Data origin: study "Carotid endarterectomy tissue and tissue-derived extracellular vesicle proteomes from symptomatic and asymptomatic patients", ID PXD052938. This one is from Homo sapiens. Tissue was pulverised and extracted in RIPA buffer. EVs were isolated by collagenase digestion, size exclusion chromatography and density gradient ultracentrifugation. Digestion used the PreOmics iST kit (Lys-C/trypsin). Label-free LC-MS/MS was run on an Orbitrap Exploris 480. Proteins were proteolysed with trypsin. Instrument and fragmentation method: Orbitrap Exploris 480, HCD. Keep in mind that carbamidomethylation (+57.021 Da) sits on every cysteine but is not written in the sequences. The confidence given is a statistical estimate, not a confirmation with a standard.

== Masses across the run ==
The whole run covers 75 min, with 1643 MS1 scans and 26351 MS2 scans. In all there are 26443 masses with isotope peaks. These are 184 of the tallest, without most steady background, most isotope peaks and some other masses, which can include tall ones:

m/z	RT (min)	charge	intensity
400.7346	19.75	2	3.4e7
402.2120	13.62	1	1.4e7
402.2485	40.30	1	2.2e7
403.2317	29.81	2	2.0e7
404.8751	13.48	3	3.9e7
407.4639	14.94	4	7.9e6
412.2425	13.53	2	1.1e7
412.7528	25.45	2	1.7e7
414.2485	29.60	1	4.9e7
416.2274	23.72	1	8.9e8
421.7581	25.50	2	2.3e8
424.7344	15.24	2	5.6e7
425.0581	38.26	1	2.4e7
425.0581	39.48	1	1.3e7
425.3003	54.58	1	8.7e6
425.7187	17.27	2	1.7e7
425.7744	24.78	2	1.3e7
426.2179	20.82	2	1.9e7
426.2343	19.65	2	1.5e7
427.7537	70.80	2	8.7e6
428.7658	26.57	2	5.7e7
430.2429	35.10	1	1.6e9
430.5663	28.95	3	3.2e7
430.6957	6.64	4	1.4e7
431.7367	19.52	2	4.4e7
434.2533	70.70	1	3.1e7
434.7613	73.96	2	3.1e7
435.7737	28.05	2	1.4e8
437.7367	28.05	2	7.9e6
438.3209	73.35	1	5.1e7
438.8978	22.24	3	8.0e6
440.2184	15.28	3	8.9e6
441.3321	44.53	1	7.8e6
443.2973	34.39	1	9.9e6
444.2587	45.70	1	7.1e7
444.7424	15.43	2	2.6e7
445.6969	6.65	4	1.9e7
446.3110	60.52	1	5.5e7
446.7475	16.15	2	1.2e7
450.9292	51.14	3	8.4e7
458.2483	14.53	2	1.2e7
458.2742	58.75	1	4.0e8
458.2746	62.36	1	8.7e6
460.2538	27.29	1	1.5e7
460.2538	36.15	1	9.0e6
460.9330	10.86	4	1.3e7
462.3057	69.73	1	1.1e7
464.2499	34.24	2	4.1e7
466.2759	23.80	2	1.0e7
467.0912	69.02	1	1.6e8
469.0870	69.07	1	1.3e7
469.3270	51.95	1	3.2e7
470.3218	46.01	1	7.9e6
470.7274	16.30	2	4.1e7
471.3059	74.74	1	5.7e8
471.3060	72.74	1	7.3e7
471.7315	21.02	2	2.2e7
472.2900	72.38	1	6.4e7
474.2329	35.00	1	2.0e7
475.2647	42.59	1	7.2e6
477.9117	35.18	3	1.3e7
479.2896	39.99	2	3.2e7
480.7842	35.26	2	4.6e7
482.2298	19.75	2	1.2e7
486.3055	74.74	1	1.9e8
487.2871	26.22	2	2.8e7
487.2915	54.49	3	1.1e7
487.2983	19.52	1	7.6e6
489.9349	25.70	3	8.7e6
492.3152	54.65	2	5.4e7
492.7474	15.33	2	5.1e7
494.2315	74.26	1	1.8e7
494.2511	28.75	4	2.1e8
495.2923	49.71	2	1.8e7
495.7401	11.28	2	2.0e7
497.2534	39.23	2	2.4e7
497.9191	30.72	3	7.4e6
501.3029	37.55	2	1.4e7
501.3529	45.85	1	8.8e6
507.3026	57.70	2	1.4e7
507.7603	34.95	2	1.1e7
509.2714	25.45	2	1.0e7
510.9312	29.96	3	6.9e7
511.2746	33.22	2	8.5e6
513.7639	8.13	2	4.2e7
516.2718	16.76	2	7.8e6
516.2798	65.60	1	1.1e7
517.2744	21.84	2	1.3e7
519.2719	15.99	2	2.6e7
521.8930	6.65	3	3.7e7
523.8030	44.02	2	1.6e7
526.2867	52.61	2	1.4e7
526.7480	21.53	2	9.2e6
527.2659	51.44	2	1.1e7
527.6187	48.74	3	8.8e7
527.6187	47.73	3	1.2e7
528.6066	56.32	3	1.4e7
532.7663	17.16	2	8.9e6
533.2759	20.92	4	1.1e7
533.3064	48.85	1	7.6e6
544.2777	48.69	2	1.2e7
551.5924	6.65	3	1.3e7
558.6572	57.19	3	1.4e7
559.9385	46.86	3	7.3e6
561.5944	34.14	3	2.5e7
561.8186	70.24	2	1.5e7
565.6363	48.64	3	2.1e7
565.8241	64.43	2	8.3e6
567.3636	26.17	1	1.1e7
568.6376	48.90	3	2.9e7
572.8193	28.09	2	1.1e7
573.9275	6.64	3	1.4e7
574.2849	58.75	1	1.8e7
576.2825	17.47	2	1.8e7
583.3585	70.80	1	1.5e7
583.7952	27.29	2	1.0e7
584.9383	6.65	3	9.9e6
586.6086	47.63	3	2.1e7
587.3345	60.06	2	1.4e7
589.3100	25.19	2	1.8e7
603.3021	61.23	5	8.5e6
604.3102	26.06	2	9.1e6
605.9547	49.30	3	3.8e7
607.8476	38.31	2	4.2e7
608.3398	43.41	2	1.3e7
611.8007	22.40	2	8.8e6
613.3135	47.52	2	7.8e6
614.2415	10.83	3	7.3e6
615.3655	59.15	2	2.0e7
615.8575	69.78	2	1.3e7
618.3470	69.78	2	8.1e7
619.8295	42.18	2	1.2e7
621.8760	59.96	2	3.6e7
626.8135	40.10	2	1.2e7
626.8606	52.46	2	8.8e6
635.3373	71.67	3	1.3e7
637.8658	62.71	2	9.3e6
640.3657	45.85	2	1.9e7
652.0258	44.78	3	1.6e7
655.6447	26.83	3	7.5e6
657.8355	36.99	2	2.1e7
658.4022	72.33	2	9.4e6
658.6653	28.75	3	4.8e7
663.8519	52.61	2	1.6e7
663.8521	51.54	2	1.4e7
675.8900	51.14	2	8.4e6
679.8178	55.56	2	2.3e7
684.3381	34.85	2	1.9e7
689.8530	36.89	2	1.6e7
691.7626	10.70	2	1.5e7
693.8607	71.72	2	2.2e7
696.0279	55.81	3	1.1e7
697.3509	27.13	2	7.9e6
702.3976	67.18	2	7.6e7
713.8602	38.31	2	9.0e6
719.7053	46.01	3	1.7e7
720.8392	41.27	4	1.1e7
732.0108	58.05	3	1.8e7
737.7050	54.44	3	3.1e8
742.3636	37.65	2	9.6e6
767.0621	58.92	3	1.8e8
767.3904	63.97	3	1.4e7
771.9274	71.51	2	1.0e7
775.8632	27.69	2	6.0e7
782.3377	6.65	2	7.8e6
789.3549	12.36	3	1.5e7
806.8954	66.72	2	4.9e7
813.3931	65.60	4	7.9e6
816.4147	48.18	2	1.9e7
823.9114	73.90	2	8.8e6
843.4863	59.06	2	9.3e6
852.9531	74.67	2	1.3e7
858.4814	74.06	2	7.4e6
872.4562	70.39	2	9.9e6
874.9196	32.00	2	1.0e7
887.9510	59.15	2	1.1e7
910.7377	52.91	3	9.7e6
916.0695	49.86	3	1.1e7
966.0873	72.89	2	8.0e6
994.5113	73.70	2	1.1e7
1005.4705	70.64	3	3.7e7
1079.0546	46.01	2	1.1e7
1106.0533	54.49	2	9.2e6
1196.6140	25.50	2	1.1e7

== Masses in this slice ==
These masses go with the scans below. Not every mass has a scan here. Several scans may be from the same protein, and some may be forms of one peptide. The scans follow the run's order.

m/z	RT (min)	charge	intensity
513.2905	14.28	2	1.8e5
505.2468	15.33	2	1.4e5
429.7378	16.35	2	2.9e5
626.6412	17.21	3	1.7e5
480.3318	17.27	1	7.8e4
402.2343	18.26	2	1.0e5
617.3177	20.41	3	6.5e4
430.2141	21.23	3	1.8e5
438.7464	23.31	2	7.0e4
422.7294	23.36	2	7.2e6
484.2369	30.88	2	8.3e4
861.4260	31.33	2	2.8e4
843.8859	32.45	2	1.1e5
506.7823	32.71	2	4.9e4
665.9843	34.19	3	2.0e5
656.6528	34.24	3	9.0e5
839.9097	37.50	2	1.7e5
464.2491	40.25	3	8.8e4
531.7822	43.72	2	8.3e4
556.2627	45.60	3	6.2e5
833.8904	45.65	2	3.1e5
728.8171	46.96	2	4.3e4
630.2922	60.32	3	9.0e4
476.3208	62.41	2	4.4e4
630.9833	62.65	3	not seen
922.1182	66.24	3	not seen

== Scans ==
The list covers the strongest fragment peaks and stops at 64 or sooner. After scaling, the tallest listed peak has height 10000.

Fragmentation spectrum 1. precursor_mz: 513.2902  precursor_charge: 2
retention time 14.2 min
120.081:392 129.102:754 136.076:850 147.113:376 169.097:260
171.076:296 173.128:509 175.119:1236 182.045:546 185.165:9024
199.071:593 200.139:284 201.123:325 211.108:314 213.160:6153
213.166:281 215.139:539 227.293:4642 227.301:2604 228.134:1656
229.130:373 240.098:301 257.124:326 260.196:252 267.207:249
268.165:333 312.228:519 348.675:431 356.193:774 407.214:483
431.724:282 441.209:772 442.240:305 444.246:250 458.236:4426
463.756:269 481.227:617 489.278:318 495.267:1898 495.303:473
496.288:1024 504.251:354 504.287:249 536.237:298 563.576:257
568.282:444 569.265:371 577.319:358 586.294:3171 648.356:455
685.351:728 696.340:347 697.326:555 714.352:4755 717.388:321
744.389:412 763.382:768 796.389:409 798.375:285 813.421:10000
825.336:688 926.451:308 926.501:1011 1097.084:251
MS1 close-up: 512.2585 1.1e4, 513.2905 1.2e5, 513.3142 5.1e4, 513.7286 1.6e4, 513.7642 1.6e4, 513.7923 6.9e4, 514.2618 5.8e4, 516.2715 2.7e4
Peak assignments: {"175.119": "y1 +R", "458.236": "y4 +PGE", "586.294": "y5 +Q", "714.352": "y6 +Q", "813.421": "y7 +V", "407.214": "y7^2", "926.501": "y8 +I", "463.756": "y8^2", "213.160": "b2 +VI", "312.228": "b3 +V", "441.209": "y4-NH3", "568.282": "y5-H2O", "569.265": "y5-NH3", "696.340": "y6-H2O", "697.326": "y6-NH3", "348.675": "y6-H2O^2", "796.389": "y7-NH3", "185.165": "a2", "504.287": "precursor-H2O^2", "200.139": "internal VQ-CO", "228.134": "internal VQ", "229.130": "internal QQ-CO", "257.124": "internal QQ", "356.193": "internal VQQ"}
What it could be:
- VIVQQPGER (99%)
Source protein: Unconventional myosin-Id (MYO1D, O94832)

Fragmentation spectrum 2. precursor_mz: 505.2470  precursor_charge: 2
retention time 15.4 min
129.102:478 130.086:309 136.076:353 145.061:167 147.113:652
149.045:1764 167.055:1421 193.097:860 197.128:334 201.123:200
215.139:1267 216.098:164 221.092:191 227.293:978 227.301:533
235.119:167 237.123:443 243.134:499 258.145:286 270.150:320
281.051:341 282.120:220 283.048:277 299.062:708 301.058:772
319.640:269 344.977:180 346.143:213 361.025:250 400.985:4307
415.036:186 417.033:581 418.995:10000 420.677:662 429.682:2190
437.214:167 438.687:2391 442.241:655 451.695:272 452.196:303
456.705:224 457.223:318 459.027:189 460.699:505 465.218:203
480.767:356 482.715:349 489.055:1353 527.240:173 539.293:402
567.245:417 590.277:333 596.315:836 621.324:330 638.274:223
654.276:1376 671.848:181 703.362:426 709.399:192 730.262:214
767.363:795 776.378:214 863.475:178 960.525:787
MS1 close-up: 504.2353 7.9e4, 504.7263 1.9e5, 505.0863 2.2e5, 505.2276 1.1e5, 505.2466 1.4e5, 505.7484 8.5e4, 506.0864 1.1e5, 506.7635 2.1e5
Peak assignments: {"147.113": "y1 +K", "567.245": "y5", "654.276": "y6 +S", "767.363": "y7 +L", "243.134": "b2 +EL", "129.102": "y1-H2O", "130.086": "y1-NH3", "590.277": "y6-CH4SO", "703.362": "y7-CH4SO", "215.139": "a2"}
What it could be:
- ELLSSDAM(ox)K (90%)
Source protein: Inositol polyphosphate-5-phosphatase A (INPP5A, Q14642)

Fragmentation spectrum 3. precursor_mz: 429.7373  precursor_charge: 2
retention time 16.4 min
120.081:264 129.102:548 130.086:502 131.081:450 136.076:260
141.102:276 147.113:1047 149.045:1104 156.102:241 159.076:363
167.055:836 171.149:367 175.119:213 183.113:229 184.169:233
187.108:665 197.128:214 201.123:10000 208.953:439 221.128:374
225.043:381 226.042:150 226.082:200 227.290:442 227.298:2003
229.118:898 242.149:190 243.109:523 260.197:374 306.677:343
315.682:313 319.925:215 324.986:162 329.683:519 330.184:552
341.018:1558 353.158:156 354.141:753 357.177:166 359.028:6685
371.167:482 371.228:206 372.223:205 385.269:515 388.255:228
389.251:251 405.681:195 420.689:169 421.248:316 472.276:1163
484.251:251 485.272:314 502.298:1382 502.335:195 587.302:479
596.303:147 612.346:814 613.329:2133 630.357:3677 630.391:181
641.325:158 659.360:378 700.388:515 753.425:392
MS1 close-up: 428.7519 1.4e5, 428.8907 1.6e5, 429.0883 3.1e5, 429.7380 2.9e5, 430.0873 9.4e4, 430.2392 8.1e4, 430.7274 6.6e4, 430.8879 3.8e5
Peak assignments: {"147.113": "y1 +K", "260.197": "y2 +L", "388.255": "y3 +Q", "502.298": "y4 +N", "630.357": "y5 +Q", "315.682": "y5^2", "372.223": "y6^2 +I", "229.118": "b2 +DI", "357.177": "b3 +Q", "129.102": "y1-H2O", "130.086": "y1-NH3", "371.228": "y3-NH3", "485.272": "y4-NH3", "613.329": "y5-NH3", "201.123": "a2", "242.149": "internal IQ", "243.109": "internal QN", "371.167": "internal QNQ", "484.251": "internal IQNQ"}
What it could be:
- DIQNQLK (99%)
Source protein: Integrin alpha-X (ITGAX, P20702) (or a close relative)

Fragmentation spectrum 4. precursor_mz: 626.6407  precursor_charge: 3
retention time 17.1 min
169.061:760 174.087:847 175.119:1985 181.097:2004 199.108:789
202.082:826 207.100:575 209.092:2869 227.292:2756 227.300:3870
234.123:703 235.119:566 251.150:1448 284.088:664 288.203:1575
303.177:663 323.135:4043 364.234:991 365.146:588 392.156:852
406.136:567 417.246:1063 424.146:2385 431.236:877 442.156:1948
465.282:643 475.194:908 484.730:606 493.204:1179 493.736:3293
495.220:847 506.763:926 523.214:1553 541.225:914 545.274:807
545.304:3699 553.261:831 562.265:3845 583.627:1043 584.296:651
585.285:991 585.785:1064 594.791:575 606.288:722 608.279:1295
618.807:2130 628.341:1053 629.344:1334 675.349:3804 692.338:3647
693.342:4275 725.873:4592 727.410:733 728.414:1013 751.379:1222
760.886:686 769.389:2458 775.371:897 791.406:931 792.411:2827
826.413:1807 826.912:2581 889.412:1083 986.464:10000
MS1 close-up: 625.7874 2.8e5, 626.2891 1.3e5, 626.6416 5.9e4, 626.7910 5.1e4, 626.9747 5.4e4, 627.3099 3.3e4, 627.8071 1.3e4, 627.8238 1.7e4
Peak assignments: {"175.119": "y1 +R", "303.177": "y3 +GA", "431.236": "y4 +Q", "775.371": "y8", "889.412": "y9 +N", "986.464": "y10 +P", "493.736": "y10^2", "562.265": "y11^2 +H", "618.807": "y12^2 +L", "675.349": "y13^2 +I", "725.873": "y14^2 +T", "769.389": "y15^2 +S", "826.413": "y16^2 +N", "583.627": "y17^3 +P", "484.730": "y10-H2O^2", "553.261": "y11-H2O^2", "209.092": "b2-H2O", "323.135": "b3-H2O", "199.108": "a2", "174.087": "internal NS-CO", "202.082": "internal NS", "235.119": "internal HP", "251.150": "internal LH", "364.234": "internal ILH", "465.282": "internal TILH", "826.912": "y16^2 iso1"}
What it could be:
- EPNSTILHPNGGTEQGAR (99%)
Source protein: Plasma membrane ascorbate-dependent reductase CYBRD1 (CYBRD1, Q53TN4)

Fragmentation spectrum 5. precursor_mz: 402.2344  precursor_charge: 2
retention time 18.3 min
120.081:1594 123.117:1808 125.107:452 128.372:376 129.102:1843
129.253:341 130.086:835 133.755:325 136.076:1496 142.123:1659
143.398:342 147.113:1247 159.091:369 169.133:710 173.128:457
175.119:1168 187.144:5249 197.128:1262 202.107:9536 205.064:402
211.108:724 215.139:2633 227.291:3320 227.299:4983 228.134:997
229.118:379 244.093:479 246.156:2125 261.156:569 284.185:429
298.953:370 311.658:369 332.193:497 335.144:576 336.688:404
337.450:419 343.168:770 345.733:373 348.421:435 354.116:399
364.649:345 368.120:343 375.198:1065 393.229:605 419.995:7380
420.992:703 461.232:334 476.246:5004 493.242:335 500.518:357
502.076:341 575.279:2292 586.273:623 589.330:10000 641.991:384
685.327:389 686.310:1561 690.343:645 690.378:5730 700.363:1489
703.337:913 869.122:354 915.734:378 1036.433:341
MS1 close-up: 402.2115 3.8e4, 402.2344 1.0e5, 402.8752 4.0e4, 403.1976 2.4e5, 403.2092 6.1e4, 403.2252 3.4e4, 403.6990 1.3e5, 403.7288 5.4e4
Peak assignments: {"175.119": "y1 +R", "246.156": "y2 +A", "375.198": "y3 +E", "476.246": "y4 +T", "589.330": "y5 +L", "690.378": "y6 +T", "215.139": "b2 +LT", "336.688": "y6-H2O^2", "197.128": "b2-H2O", "187.144": "a2", "393.229": "precursor-H2O^2"}
What it could be:
- LTLTEAR (98%)
Source protein: Hyaluronan and proteoglycan link protein 3 (HAPLN3, Q96S86) (or a close relative)

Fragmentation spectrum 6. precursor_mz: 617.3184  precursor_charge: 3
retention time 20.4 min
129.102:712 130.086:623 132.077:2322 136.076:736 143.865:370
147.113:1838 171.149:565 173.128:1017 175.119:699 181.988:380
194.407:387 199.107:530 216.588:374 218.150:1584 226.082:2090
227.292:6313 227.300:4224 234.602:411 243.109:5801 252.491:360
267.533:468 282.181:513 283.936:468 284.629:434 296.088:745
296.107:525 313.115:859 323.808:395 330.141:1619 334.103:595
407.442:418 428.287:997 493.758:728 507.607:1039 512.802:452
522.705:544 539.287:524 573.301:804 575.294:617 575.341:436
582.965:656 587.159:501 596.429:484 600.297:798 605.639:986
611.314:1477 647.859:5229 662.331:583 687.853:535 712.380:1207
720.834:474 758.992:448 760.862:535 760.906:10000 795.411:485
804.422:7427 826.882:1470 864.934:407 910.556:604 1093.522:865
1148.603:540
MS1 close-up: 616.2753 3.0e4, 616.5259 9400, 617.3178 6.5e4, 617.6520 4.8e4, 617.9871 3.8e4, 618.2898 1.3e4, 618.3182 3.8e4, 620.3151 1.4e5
Peak assignments: {"147.113": "y1 +K", "218.150": "y2 +A", "428.287": "y4 +PL", "647.859": "y13^2", "712.380": "y14^2 +E", "760.906": "y15^2 +P", "507.607": "y15^3", "804.422": "y16^2 +S", "243.109": "b2 +NQ", "330.141": "b3 +S", "129.102": "y1-H2O", "130.086": "y1-NH3", "795.411": "y16-H2O^2", "226.082": "b2-NH3", "313.115": "b3-NH3", "611.314": "precursor-H2O^3", "282.181": "internal PLA"}
What it could be:
- NQSPEPSSGPRGEVPLAK (90%)
Source protein: Raftlin (RFTN1, Q14699)

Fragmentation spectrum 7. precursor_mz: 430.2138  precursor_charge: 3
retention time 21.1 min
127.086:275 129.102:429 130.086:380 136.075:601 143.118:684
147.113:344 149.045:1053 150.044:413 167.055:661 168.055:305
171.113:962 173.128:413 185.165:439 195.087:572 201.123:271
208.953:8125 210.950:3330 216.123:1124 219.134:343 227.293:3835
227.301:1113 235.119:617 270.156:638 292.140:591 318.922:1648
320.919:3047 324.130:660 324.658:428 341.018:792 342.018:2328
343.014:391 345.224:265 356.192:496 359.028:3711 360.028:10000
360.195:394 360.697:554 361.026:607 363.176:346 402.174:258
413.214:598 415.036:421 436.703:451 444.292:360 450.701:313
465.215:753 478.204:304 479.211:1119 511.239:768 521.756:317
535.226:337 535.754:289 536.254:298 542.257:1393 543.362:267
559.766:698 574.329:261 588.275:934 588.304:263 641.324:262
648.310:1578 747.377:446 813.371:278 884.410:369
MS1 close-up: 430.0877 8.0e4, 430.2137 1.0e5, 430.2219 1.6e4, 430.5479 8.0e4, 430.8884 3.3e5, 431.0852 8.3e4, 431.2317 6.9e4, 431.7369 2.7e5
Peak assignments: {"219.134": "y2 +LS", "356.192": "y3 +H", "413.214": "y4 +G", "542.257": "y5 +E", "641.324": "y6 +V", "813.371": "y8 +GD", "884.410": "y9 +A", "511.239": "y10^2 +H", "559.766": "y11^2 +P", "588.275": "y12^2 +G", "171.113": "b2 +LG", "648.310": "b7", "324.658": "b7^2", "747.377": "b8 +V", "535.754": "b11^2 +EGH", "201.123": "y2-H2O", "143.118": "a2", "536.254": "b11^2 iso1"}
What it could be:
- LGPHAGDVEGHLS (99%)
Source protein: Apolipoprotein A-IV (APOA4, P06727)

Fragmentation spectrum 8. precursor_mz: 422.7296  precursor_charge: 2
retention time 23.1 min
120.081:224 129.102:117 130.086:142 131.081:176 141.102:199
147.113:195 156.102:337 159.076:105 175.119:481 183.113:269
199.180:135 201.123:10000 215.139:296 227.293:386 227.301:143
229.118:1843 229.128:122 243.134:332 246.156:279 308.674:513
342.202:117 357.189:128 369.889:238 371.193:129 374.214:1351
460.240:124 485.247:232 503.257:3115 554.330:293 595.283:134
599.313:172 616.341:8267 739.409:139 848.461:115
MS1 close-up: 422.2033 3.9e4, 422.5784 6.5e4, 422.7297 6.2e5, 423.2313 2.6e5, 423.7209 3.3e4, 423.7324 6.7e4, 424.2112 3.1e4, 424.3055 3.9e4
Peak assignments: {"175.119": "y1 +R", "246.156": "y2 +A", "374.214": "y3 +Q", "503.257": "y4 +E", "616.341": "y5 +L", "308.674": "y5^2", "229.118": "b2 +DI", "342.202": "b3 +L", "229.128": "y2-NH3", "357.189": "y3-NH3", "485.247": "y4-H2O", "201.123": "a2", "215.139": "internal LE-CO", "243.134": "internal LE", "371.193": "internal LEQ"}
What it could be:
- DILEQAR (95%)
Source protein: HLA class II histocompatibility antigen, DRB1 beta chain (HLA-DRB1, P01911)

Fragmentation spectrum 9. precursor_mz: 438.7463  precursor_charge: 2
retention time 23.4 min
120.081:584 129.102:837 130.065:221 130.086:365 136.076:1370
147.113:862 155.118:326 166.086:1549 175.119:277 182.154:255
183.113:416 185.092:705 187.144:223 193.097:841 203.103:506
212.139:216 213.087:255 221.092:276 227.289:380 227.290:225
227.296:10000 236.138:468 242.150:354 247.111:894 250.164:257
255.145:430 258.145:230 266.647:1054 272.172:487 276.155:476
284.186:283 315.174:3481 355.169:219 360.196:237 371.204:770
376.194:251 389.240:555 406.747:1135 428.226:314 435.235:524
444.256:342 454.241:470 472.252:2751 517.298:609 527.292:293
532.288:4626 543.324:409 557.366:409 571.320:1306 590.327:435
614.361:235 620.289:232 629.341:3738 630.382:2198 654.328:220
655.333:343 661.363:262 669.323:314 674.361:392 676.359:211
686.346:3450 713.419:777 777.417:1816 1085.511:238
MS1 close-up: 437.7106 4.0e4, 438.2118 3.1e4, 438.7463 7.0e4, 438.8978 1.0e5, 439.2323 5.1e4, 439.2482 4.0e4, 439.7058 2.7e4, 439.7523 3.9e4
Peak assignments: {"147.113": "y1 +K", "276.155": "y2 +E", "389.240": "y3 +L", "517.298": "y4 +Q", "630.382": "y5 +L", "777.417": "y6 +M(ox)", "247.111": "b2 +VM(ox)", "360.196": "b3 +L", "129.102": "y1-H2O", "130.086": "y1-NH3", "258.145": "y2-H2O", "713.419": "y6-CH4SO", "183.113": "b2-CH4SO", "406.747": "precursor-CH4SO^2"}
What it could be:
- VM(ox)LQLEK (90%)
Source protein: Inositol polyphosphate-5-phosphatase A (INPP5A, Q14642)

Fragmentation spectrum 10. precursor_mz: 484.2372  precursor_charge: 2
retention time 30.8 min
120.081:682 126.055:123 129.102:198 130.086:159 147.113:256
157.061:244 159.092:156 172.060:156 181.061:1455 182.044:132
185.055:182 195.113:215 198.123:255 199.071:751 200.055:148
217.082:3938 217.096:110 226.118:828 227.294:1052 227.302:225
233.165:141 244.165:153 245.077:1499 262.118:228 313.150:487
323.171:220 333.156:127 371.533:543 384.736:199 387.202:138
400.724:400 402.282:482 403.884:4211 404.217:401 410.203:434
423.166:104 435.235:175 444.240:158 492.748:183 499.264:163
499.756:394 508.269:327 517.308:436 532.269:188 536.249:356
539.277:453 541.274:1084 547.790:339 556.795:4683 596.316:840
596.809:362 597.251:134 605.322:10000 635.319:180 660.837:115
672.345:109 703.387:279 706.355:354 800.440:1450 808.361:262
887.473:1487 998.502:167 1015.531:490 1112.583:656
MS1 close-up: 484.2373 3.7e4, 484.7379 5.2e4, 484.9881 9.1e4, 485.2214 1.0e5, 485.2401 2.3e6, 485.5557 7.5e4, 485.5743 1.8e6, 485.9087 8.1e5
Peak assignments: {"423.166": "y3 +CSR(cit)", "536.249": "y4 +L", "635.319": "y5 +V", "706.355": "y6 +A", "262.118": "b2 +FN", "333.156": "b3 +A", "120.081": "Imm-F"}
What it could be:
- FNAVLCSR(cit) (35%)
Source protein: Annexin A11 (ANXA11, P50995), if the peptide is right

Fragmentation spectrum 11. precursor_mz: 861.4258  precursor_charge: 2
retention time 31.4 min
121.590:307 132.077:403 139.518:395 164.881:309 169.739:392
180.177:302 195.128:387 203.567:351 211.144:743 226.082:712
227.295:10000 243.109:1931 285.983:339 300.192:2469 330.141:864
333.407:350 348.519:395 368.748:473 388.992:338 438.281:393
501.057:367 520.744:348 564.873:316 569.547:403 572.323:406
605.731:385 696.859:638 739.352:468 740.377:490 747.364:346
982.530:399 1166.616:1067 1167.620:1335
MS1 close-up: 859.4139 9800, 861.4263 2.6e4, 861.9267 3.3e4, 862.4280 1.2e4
Relative to scan 6, the neutral mass is about 128.10 Da lighter. The peaks in common include that scan's b2 and b3. Moved by the same mass, divided by the ion's charge: that scan's y4 to 300.192 (y3 here), y15^2 to 696.859 (y14^2 here), y16^2 to 740.377 (y15^2 here).
Peak assignments: {"300.192": "y3 +PLA", "982.530": "y10", "1166.616": "y12 +PS", "696.859": "y14^2 +PE", "740.377": "y15^2 +S", "243.109": "b2 +NQ", "330.141": "b3 +S", "226.082": "b2-NH3", "1167.620": "y12 iso1"}
What it could be:
- NQSPEPSSGPRGEVPLA (90%)
Source protein: Raftlin (RFTN1, Q14699)

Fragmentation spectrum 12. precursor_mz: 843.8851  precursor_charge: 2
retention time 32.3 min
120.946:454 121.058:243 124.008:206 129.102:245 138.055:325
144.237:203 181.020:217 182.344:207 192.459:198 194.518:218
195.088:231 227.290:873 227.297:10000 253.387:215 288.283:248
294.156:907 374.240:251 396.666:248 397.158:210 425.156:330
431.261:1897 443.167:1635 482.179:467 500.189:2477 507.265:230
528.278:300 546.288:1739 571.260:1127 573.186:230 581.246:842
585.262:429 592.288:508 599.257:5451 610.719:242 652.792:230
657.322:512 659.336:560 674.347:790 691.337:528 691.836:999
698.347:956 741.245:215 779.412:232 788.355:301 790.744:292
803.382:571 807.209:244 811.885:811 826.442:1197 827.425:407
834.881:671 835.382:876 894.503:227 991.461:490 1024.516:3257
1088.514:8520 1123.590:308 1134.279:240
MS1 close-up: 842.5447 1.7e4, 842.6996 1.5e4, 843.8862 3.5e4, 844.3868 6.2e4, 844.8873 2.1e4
Peak assignments: {"592.288": "y6", "991.461": "y10", "1088.514": "y11 +P", "691.337": "y14^2 +HGV", "443.167": "b3 +DW(kyn)H", "500.189": "b4 +G", "599.257": "b5 +V", "1024.516": "y11-CH4SO", "1123.590": "y12-CH4SO", "659.336": "y14-CH4SO^2", "425.156": "b3-H2O", "482.179": "b4-H2O", "581.246": "b5-H2O", "571.260": "a5", "811.885": "precursor-CH4SO^2", "834.881": "precursor-H2O^2", "294.156": "internal HGV", "835.382": "precursor-H2O^2 iso1"}
What it could be:
- DW(kyn)HGVPGQVDAAM(ox)AGR (40%)
Source protein: Vitronectin (VTN, P04004), if the peptide is right

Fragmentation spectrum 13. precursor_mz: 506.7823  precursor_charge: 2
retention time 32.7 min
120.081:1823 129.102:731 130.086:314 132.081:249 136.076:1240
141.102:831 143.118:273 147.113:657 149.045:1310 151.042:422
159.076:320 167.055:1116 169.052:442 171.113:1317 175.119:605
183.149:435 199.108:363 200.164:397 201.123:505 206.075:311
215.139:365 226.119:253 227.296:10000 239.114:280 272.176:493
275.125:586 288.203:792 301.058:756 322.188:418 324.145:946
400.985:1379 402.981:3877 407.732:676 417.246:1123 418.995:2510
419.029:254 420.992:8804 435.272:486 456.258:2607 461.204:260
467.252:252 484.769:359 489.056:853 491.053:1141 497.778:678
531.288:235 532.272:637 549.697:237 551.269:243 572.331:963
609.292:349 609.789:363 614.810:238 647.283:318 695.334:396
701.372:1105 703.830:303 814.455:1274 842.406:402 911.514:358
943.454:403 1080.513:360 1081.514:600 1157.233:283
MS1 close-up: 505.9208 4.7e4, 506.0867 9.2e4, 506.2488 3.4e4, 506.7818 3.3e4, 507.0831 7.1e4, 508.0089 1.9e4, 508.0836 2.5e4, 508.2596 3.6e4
Peak assignments: {"175.119": "y1 +R", "322.188": "y2 +F", "435.272": "y3 +I", "572.331": "y4 +H", "701.372": "y5 +E", "814.455": "y6 +L", "407.732": "y6^2", "911.514": "y7 +P", "456.258": "y7^2", "199.108": "b2 +TP", "171.113": "a2", "497.778": "precursor-H2O^2", "120.081": "Imm-F"}
What it could be:
- TPLEHIFR (99%)
Source protein: Raftlin (RFTN1, Q14699)

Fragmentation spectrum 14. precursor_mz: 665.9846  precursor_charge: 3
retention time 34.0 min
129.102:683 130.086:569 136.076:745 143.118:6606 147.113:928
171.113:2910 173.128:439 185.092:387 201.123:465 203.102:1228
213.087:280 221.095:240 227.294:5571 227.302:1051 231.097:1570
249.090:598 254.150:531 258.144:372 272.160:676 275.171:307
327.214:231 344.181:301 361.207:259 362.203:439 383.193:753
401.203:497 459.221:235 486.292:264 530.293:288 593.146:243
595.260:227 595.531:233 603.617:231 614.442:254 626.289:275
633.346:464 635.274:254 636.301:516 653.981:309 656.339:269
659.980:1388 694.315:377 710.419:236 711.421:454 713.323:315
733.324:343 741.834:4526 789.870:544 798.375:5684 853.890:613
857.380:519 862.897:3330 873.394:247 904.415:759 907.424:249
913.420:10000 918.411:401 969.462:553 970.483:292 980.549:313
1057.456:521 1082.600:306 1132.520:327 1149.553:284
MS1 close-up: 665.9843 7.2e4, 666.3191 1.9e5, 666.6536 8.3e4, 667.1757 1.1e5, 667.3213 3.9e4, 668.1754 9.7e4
Peak assignments: {"147.113": "y1 +K", "275.171": "y2 +Q", "362.203": "y3 +S", "694.315": "y5 +W(diox)N", "857.380": "y6 +Y", "1057.456": "y8 +AE", "635.274": "y10^2 +PD", "713.323": "y11^2 +R", "741.834": "y12^2 +G", "798.375": "y13^2 +L", "862.897": "y14^2 +E", "913.420": "y15^2 +T", "171.113": "b2 +AV", "272.160": "b3 +T", "401.203": "b4 +E", "129.102": "y1-H2O", "130.086": "y1-NH3", "258.144": "y2-NH3", "459.221": "y4-NH3", "733.324": "y12-NH3^2", "789.870": "y13-NH3^2", "853.890": "y14-H2O^2", "904.415": "y15-H2O^2", "254.150": "b3-H2O", "383.193": "b4-H2O", "143.118": "a2", "659.980": "precursor-H2O^3", "173.128": "internal VT-CO", "185.092": "internal PD-CO", "201.123": "internal VT", "203.102": "internal TE-CO", "213.087": "internal PD", "231.097": "internal TE", "327.214": "internal LGR", "344.181": "internal TEL", "136.076": "Imm-Y"}
What it could be:
- AVTELGRPDAEYW(diox)NSQK (90%)
Source protein: HLA class II histocompatibility antigen, DRB1 beta chain (HLA-DRB1, P01911) (or a close relative)

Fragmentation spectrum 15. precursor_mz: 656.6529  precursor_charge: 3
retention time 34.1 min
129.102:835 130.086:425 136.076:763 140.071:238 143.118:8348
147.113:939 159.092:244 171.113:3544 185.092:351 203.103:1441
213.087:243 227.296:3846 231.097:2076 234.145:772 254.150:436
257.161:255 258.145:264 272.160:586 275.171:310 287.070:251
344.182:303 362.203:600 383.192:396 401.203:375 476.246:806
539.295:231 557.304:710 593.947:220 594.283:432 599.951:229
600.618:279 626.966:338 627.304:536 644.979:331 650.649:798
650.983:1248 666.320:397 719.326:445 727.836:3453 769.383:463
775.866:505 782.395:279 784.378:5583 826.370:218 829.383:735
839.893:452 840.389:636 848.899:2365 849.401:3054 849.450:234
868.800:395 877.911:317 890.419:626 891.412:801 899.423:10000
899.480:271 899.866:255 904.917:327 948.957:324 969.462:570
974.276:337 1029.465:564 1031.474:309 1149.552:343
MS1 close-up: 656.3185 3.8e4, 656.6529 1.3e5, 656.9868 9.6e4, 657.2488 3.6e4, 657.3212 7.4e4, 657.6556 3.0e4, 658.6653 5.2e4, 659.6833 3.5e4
Compared with scan 14, the neutral mass is about 28.00 Da lighter. Shared peaks include that scan's b2, b3, b4, y1, y2 and y3. Moved by the same mass, divided by the ion's charge: scan 14's y5 to 666.320, y6 to 829.383, y8 to 1029.465, y12^2 to 727.836, y13^2 to 784.378.
Peak assignments: {"147.113": "y1 +K", "275.171": "y2 +Q", "362.203": "y3 +S", "476.246": "y4 +N", "666.320": "y5 +W(kyn)", "829.383": "y6 +Y", "1029.465": "y8 +AE", "727.836": "y12^2", "784.378": "y13^2 +L", "848.899": "y14^2 +E", "899.423": "y15^2 +T", "599.951": "y15^3", "948.957": "y16^2 +V", "171.113": "b2 +AV", "272.160": "b3 +T", "401.203": "b4 +E", "129.102": "y1-H2O", "130.086": "y1-NH3", "257.161": "y2-H2O", "258.145": "y2-NH3", "719.326": "y12-NH3^2", "775.866": "y13-NH3^2", "839.893": "y14-H2O^2", "840.389": "y14-NH3^2", "890.419": "y15-H2O^2", "254.150": "b3-H2O", "383.192": "b4-H2O", "143.118": "a2", "650.649": "precursor-H2O^3", "650.983": "precursor-NH3^3", "185.092": "internal PD-CO", "203.103": "internal TE-CO", "213.087": "internal PD", "231.097": "internal TE", "344.182": "internal TEL", "136.076": "Imm-Y", "159.092": "Imm-W", "849.401": "y14^2 iso1"}
What it could be:
- AVTELGRPDAEYW(kyn)NSQK (90%)
Source protein: HLA class II histocompatibility antigen, DRB1 beta chain (HLA-DRB1, P01911) (or a close relative)

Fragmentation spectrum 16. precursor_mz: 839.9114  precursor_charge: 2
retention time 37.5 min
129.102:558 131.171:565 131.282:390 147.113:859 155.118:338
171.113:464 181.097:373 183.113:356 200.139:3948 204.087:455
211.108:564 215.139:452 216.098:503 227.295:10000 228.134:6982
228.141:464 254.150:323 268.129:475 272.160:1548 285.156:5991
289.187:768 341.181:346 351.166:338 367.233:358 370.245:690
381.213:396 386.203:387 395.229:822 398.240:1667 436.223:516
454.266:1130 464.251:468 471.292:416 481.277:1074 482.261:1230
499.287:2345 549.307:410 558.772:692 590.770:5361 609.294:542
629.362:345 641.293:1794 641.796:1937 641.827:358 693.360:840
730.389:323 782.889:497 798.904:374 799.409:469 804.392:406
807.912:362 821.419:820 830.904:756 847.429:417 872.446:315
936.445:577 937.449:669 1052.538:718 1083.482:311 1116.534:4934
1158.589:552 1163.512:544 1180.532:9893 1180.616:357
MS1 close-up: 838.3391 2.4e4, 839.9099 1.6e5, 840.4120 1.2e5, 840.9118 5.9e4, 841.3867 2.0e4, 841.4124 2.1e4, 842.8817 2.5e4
Peak assignments: {"147.113": "y1 +K", "289.187": "y3 +AA", "436.223": "y4 +M(ox)", "549.307": "y5 +L", "693.360": "y7 +GS", "821.419": "y8 +Q", "936.445": "y9 +D", "1083.482": "y10 +M(ox)", "1180.532": "y11 +P", "590.770": "y11^2", "641.293": "y12^2 +T", "782.889": "y15^2 +LGL", "228.134": "b2 +NL", "285.156": "b3 +G", "398.240": "b4 +L", "499.287": "b5 +T", "129.102": "y1-H2O", "272.160": "y3-NH3", "629.362": "y7-CH4SO", "804.392": "y8-NH3", "872.446": "y9-CH4SO", "1116.534": "y11-CH4SO", "1163.512": "y11-NH3", "558.772": "y11-CH4SO^2", "609.294": "y12-CH4SO^2", "211.108": "b2-NH3", "268.129": "b3-NH3", "381.213": "b4-NH3", "481.277": "b5-H2O", "482.261": "b5-NH3", "200.139": "a2", "370.245": "a4", "471.292": "a5", "807.912": "precursor-CH4SO^2", "830.904": "precursor-H2O^2", "171.113": "internal LG", "215.139": "internal LT", "386.203": "internal QGSL", "641.796": "y12^2 iso1", "937.449": "y9 iso1"}
What it could be:
- NLGLTPM(ox)DQGSLM(ox)AAK (99%)
Source protein: Metalloreductase STEAP4 (STEAP4, Q687X5)

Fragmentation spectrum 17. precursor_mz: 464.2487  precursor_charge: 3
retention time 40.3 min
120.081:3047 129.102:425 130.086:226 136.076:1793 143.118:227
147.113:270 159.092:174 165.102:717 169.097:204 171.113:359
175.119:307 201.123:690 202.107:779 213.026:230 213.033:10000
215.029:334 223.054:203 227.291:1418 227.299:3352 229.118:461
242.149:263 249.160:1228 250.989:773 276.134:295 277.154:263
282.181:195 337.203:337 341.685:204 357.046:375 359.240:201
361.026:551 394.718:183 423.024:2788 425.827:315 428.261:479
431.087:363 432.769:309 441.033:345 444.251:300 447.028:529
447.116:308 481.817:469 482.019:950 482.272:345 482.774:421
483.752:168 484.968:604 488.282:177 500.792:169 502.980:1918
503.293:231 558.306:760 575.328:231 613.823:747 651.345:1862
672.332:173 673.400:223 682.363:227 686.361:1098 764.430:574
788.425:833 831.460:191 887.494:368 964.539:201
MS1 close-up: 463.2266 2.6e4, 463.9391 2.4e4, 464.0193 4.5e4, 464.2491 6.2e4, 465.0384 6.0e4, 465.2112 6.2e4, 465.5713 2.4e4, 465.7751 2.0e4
Peak assignments: {"147.113": "y1 +K", "503.293": "y4 +RAE", "673.400": "y6 +AV", "337.203": "y6^2", "788.425": "y7 +D", "394.718": "y7^2", "887.494": "y8 +V", "444.251": "y8^2", "500.792": "y9^2 +L", "276.134": "b2 +FQ", "129.102": "y1-H2O", "130.086": "y1-NH3", "120.081": "Imm-F"}
What it could be:
- FQDLVDAVRAEK (99%)
Source protein: Thrombospondin-1 (THBS1, P07996)

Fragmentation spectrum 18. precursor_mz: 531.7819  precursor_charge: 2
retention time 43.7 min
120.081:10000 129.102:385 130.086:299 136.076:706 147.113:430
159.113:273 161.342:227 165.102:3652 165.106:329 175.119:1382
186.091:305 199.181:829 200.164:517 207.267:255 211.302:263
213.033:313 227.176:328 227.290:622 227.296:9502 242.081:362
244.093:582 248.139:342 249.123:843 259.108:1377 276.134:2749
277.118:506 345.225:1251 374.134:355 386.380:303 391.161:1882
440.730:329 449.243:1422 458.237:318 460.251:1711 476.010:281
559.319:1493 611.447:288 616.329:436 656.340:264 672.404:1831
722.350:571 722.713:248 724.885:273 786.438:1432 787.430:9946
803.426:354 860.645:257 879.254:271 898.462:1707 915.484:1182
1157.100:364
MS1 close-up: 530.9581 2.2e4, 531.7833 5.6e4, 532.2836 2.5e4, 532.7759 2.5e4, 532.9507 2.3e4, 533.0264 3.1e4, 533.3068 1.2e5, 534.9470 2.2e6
Relative to scan 17, this peptide measures about 328.18 Da lighter. Shared peaks include scan 17's b2. Moved by the same mass: scan 17's y4 to 175.119 (y1 here), y6 to 345.225 (y3 here), y7 to 460.251 (y4 here), y8 to 559.319 (y5 here).
Peak assignments: {"175.119": "y1 +R", "345.225": "y3 +AV", "460.251": "y4 +D", "559.319": "y5 +V", "672.404": "y6 +L", "787.430": "y7 +D", "915.484": "y8 +Q", "276.134": "b2 +FQ", "391.161": "b3 +D", "898.462": "y8-NH3", "449.243": "y8-H2O^2", "259.108": "b2-NH3", "374.134": "b3-NH3", "248.139": "a2", "244.093": "internal QD", "120.081": "Imm-F"}
What it could be:
- FQDLVDAVR (99%)
Source protein: Thrombospondin-1 (THBS1, P07996)

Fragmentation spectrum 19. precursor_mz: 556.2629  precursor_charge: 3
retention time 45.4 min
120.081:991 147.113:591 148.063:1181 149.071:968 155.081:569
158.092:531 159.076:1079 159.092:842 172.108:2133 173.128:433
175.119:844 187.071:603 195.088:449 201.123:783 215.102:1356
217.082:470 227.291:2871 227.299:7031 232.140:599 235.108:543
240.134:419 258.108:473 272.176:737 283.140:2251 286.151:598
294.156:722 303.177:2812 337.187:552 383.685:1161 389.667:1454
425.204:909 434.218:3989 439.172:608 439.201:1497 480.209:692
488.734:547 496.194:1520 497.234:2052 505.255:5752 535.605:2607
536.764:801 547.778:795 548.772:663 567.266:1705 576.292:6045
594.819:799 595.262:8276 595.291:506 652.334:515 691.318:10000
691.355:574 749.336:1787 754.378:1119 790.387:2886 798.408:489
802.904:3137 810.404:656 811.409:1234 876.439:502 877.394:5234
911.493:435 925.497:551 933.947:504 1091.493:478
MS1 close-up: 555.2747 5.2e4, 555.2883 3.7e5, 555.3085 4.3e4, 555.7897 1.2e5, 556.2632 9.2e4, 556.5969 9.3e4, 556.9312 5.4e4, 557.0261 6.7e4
Peak assignments: {"175.119": "y1 +R", "232.140": "y2 +G", "303.177": "y3 +A", "434.218": "y4 +M", "505.255": "y5 +A", "576.292": "y6 +A", "691.318": "y7 +D", "790.387": "y8 +V", "536.764": "y11^2 +PGQ", "439.172": "b3 +DWH", "496.194": "b4 +G", "595.262": "b5 +V", "749.336": "b7 +PG", "877.394": "b8 +Q", "439.201": "b8^2", "488.734": "b9^2 +V", "1091.493": "b10 +D", "158.092": "y1-NH3", "286.151": "y3-NH3", "567.266": "a5", "155.081": "internal PG", "159.076": "internal DA-CO", "187.071": "internal DA", "195.088": "internal HG", "215.102": "internal VD", "258.108": "internal DAA", "283.140": "internal PGQ", "294.156": "internal HGV", "497.234": "internal PGQVD", "159.092": "Imm-W"}
What it could be:
- DWHGVPGQVDAAMAGR (99%)
Source protein: Vitronectin (VTN, P04004)

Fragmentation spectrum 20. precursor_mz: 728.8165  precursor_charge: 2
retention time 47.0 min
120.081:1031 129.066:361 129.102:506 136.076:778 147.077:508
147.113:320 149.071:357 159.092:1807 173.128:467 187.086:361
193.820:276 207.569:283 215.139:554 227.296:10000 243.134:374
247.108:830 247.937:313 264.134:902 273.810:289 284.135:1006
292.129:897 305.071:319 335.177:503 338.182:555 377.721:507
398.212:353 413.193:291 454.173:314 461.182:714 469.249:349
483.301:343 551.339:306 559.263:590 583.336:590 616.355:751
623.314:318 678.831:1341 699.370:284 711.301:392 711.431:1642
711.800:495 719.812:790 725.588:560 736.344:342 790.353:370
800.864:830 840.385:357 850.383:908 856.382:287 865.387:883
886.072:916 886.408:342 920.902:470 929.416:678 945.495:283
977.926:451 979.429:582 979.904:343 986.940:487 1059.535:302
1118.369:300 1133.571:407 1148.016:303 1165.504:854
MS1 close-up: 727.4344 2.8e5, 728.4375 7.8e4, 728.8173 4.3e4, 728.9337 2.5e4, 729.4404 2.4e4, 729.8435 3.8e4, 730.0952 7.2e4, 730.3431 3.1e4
Peak assignments: {"147.077": "y1 +Q", "284.135": "y2 +H", "559.263": "y4 +FQ", "850.383": "y6 +YQ", "979.429": "y7 +E", "1165.504": "y8 +W", "292.129": "b2 +QY", "129.066": "y1-H2O", "461.182": "b3-NH3", "264.134": "a2", "719.812": "precursor-H2O^2", "413.193": "internal FQH", "120.081": "Imm-F", "136.076": "Imm-Y", "159.092": "Imm-W"}
What it could be:
- QYWEYQFQHQ (99%)
Source protein: Vitronectin (VTN, P04004)

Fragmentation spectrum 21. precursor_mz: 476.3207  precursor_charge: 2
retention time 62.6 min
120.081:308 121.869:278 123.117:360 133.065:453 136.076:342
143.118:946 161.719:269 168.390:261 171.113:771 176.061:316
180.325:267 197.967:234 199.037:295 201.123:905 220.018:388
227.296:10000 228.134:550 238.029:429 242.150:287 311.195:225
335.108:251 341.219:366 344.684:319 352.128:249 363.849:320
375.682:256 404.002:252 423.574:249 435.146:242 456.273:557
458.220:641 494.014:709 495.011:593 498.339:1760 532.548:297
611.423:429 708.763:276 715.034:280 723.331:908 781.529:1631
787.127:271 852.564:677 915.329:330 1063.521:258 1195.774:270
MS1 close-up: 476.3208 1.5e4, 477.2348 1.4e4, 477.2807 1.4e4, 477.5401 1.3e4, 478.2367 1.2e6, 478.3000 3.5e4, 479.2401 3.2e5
Peak assignments: {"498.339": "y4", "611.423": "y5 +L", "781.529": "y7 +GL", "852.564": "y8 +A", "171.113": "b2 +VA", "228.134": "b3 +G", "341.219": "b4 +L", "143.118": "a2", "242.150": "internal AGL"}
What it could be:
- VAGLLPLLR (99%)
Source protein: Stabilin-1 (STAB1, Q9NY15)

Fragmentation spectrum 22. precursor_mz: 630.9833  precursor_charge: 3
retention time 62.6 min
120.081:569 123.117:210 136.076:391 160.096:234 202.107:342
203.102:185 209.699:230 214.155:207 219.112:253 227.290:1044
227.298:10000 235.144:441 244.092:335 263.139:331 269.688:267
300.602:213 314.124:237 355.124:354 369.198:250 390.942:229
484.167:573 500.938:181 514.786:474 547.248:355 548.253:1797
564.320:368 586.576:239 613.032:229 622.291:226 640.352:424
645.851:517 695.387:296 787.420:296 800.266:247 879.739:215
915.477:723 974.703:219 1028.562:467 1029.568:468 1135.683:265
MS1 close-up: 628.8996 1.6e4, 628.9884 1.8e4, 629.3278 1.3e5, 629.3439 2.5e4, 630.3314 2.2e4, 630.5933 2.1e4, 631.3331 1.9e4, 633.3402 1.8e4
Peak assignments: {"369.198": "y3 +HGR", "640.352": "y6 +TGL", "787.420": "y7 +F", "915.477": "y9 +GA", "1028.562": "y10 +L", "514.786": "y10^2", "564.320": "y11^2 +V", "645.851": "y12^2 +Y", "695.387": "y13^2 +V", "355.124": "b3-H2O", "484.167": "b4-H2O", "120.081": "Imm-F", "136.076": "Imm-Y", "1029.568": "y10 iso1"}
What it could be:
- EENEVYVLGAFTGLHGR (99%)
Source protein: Pantetheine hydrolase VNN2 (VNN2, O95498)

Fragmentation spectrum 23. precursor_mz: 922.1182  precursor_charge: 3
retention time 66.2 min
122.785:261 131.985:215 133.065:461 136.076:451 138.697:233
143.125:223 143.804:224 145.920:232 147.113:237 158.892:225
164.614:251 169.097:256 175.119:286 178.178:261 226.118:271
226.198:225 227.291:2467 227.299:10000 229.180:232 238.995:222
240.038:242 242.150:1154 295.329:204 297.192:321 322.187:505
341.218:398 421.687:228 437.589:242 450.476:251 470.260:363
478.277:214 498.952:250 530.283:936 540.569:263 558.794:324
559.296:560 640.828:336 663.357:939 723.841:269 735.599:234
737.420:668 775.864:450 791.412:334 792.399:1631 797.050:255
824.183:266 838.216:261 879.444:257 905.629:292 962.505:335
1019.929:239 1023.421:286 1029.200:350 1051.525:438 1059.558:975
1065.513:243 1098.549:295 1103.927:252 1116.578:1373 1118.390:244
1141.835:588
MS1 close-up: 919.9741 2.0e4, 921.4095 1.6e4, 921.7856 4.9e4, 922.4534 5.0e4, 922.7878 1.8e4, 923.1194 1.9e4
Peak assignments: none
What it could be: unassigned

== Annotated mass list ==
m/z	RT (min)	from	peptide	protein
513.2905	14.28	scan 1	VIVQQPGER	MYO1D
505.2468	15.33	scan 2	ELLSSDAM(ox)K	INPP5A
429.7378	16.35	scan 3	DIQNQLK	ITGAX (or a close relative)
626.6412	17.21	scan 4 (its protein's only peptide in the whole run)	EPNSTILHPNGGTEQGAR	CYBRD1 (rests on one peptide)
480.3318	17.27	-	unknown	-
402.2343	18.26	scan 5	LTLTEAR	HAPLN3 (or a close relative)
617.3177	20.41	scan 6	NQSPEPSSGPRGEVPLAK	RFTN1
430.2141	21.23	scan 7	LGPHAGDVEGHLS	APOA4
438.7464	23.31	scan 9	VM(ox)LQLEK	INPP5A
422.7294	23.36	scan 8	DILEQAR	HLA-DRB1
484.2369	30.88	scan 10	FNAVLCSR(cit) (only a guess)	ANXA11, if the peptide is right
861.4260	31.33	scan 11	NQSPEPSSGPRGEVPLA	RFTN1
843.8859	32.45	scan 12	DW(kyn)HGVPGQVDAAM(ox)AGR (only a guess)	VTN, if the peptide is right
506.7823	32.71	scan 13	TPLEHIFR	RFTN1
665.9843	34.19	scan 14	AVTELGRPDAEYW(diox)NSQK	HLA-DRB1 (or a close relative)
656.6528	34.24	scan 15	AVTELGRPDAEYW(kyn)NSQK	HLA-DRB1 (or a close relative)
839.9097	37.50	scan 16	NLGLTPM(ox)DQGSLM(ox)AAK	STEAP4
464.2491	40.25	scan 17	FQDLVDAVRAEK	THBS1
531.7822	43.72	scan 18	FQDLVDAVR	THBS1
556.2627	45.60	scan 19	DWHGVPGQVDAAMAGR	VTN
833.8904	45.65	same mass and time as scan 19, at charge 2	DWHGVPGQVDAAMAGR	VTN
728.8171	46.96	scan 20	QYWEYQFQHQ	VTN
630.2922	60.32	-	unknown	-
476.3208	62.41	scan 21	VAGLLPLLR	STAB1
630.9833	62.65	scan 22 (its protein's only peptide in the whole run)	EENEVYVLGAFTGLHGR	VNN2 (rests on one peptide)
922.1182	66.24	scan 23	unknown	-

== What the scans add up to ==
- Scans 2 and 9: 2 peptides of Inositol polyphosphate-5-phosphatase A (INPP5A, Q14642). These scans cover residues 74-82 and 277-283 of its 412 residues.
- Scans 6, 11 and 13: 3 peptides of Raftlin (RFTN1, Q14699). These scans cover residues 95-102 and 218-235 of its 578 residues.
- Scans 8, 14 and 15: 2 peptides of HLA class II histocompatibility antigen, DRB1 beta chain (HLA-DRB1, P01911). These scans cover residues 78-101 of its 266 residues. 1 of the peptides could also come from a close relative.
- Scans 17 and 18: 2 peptides of Thrombospondin-1 (THBS1, P07996). These scans cover residues 75-86 of its 1170 residues.
- Scans 19 and 20: 2 peptides of Vitronectin (VTN, P04004). These scans cover residues 278-287 and 338-353 of its 478 residues. Scan 12 may belong here too.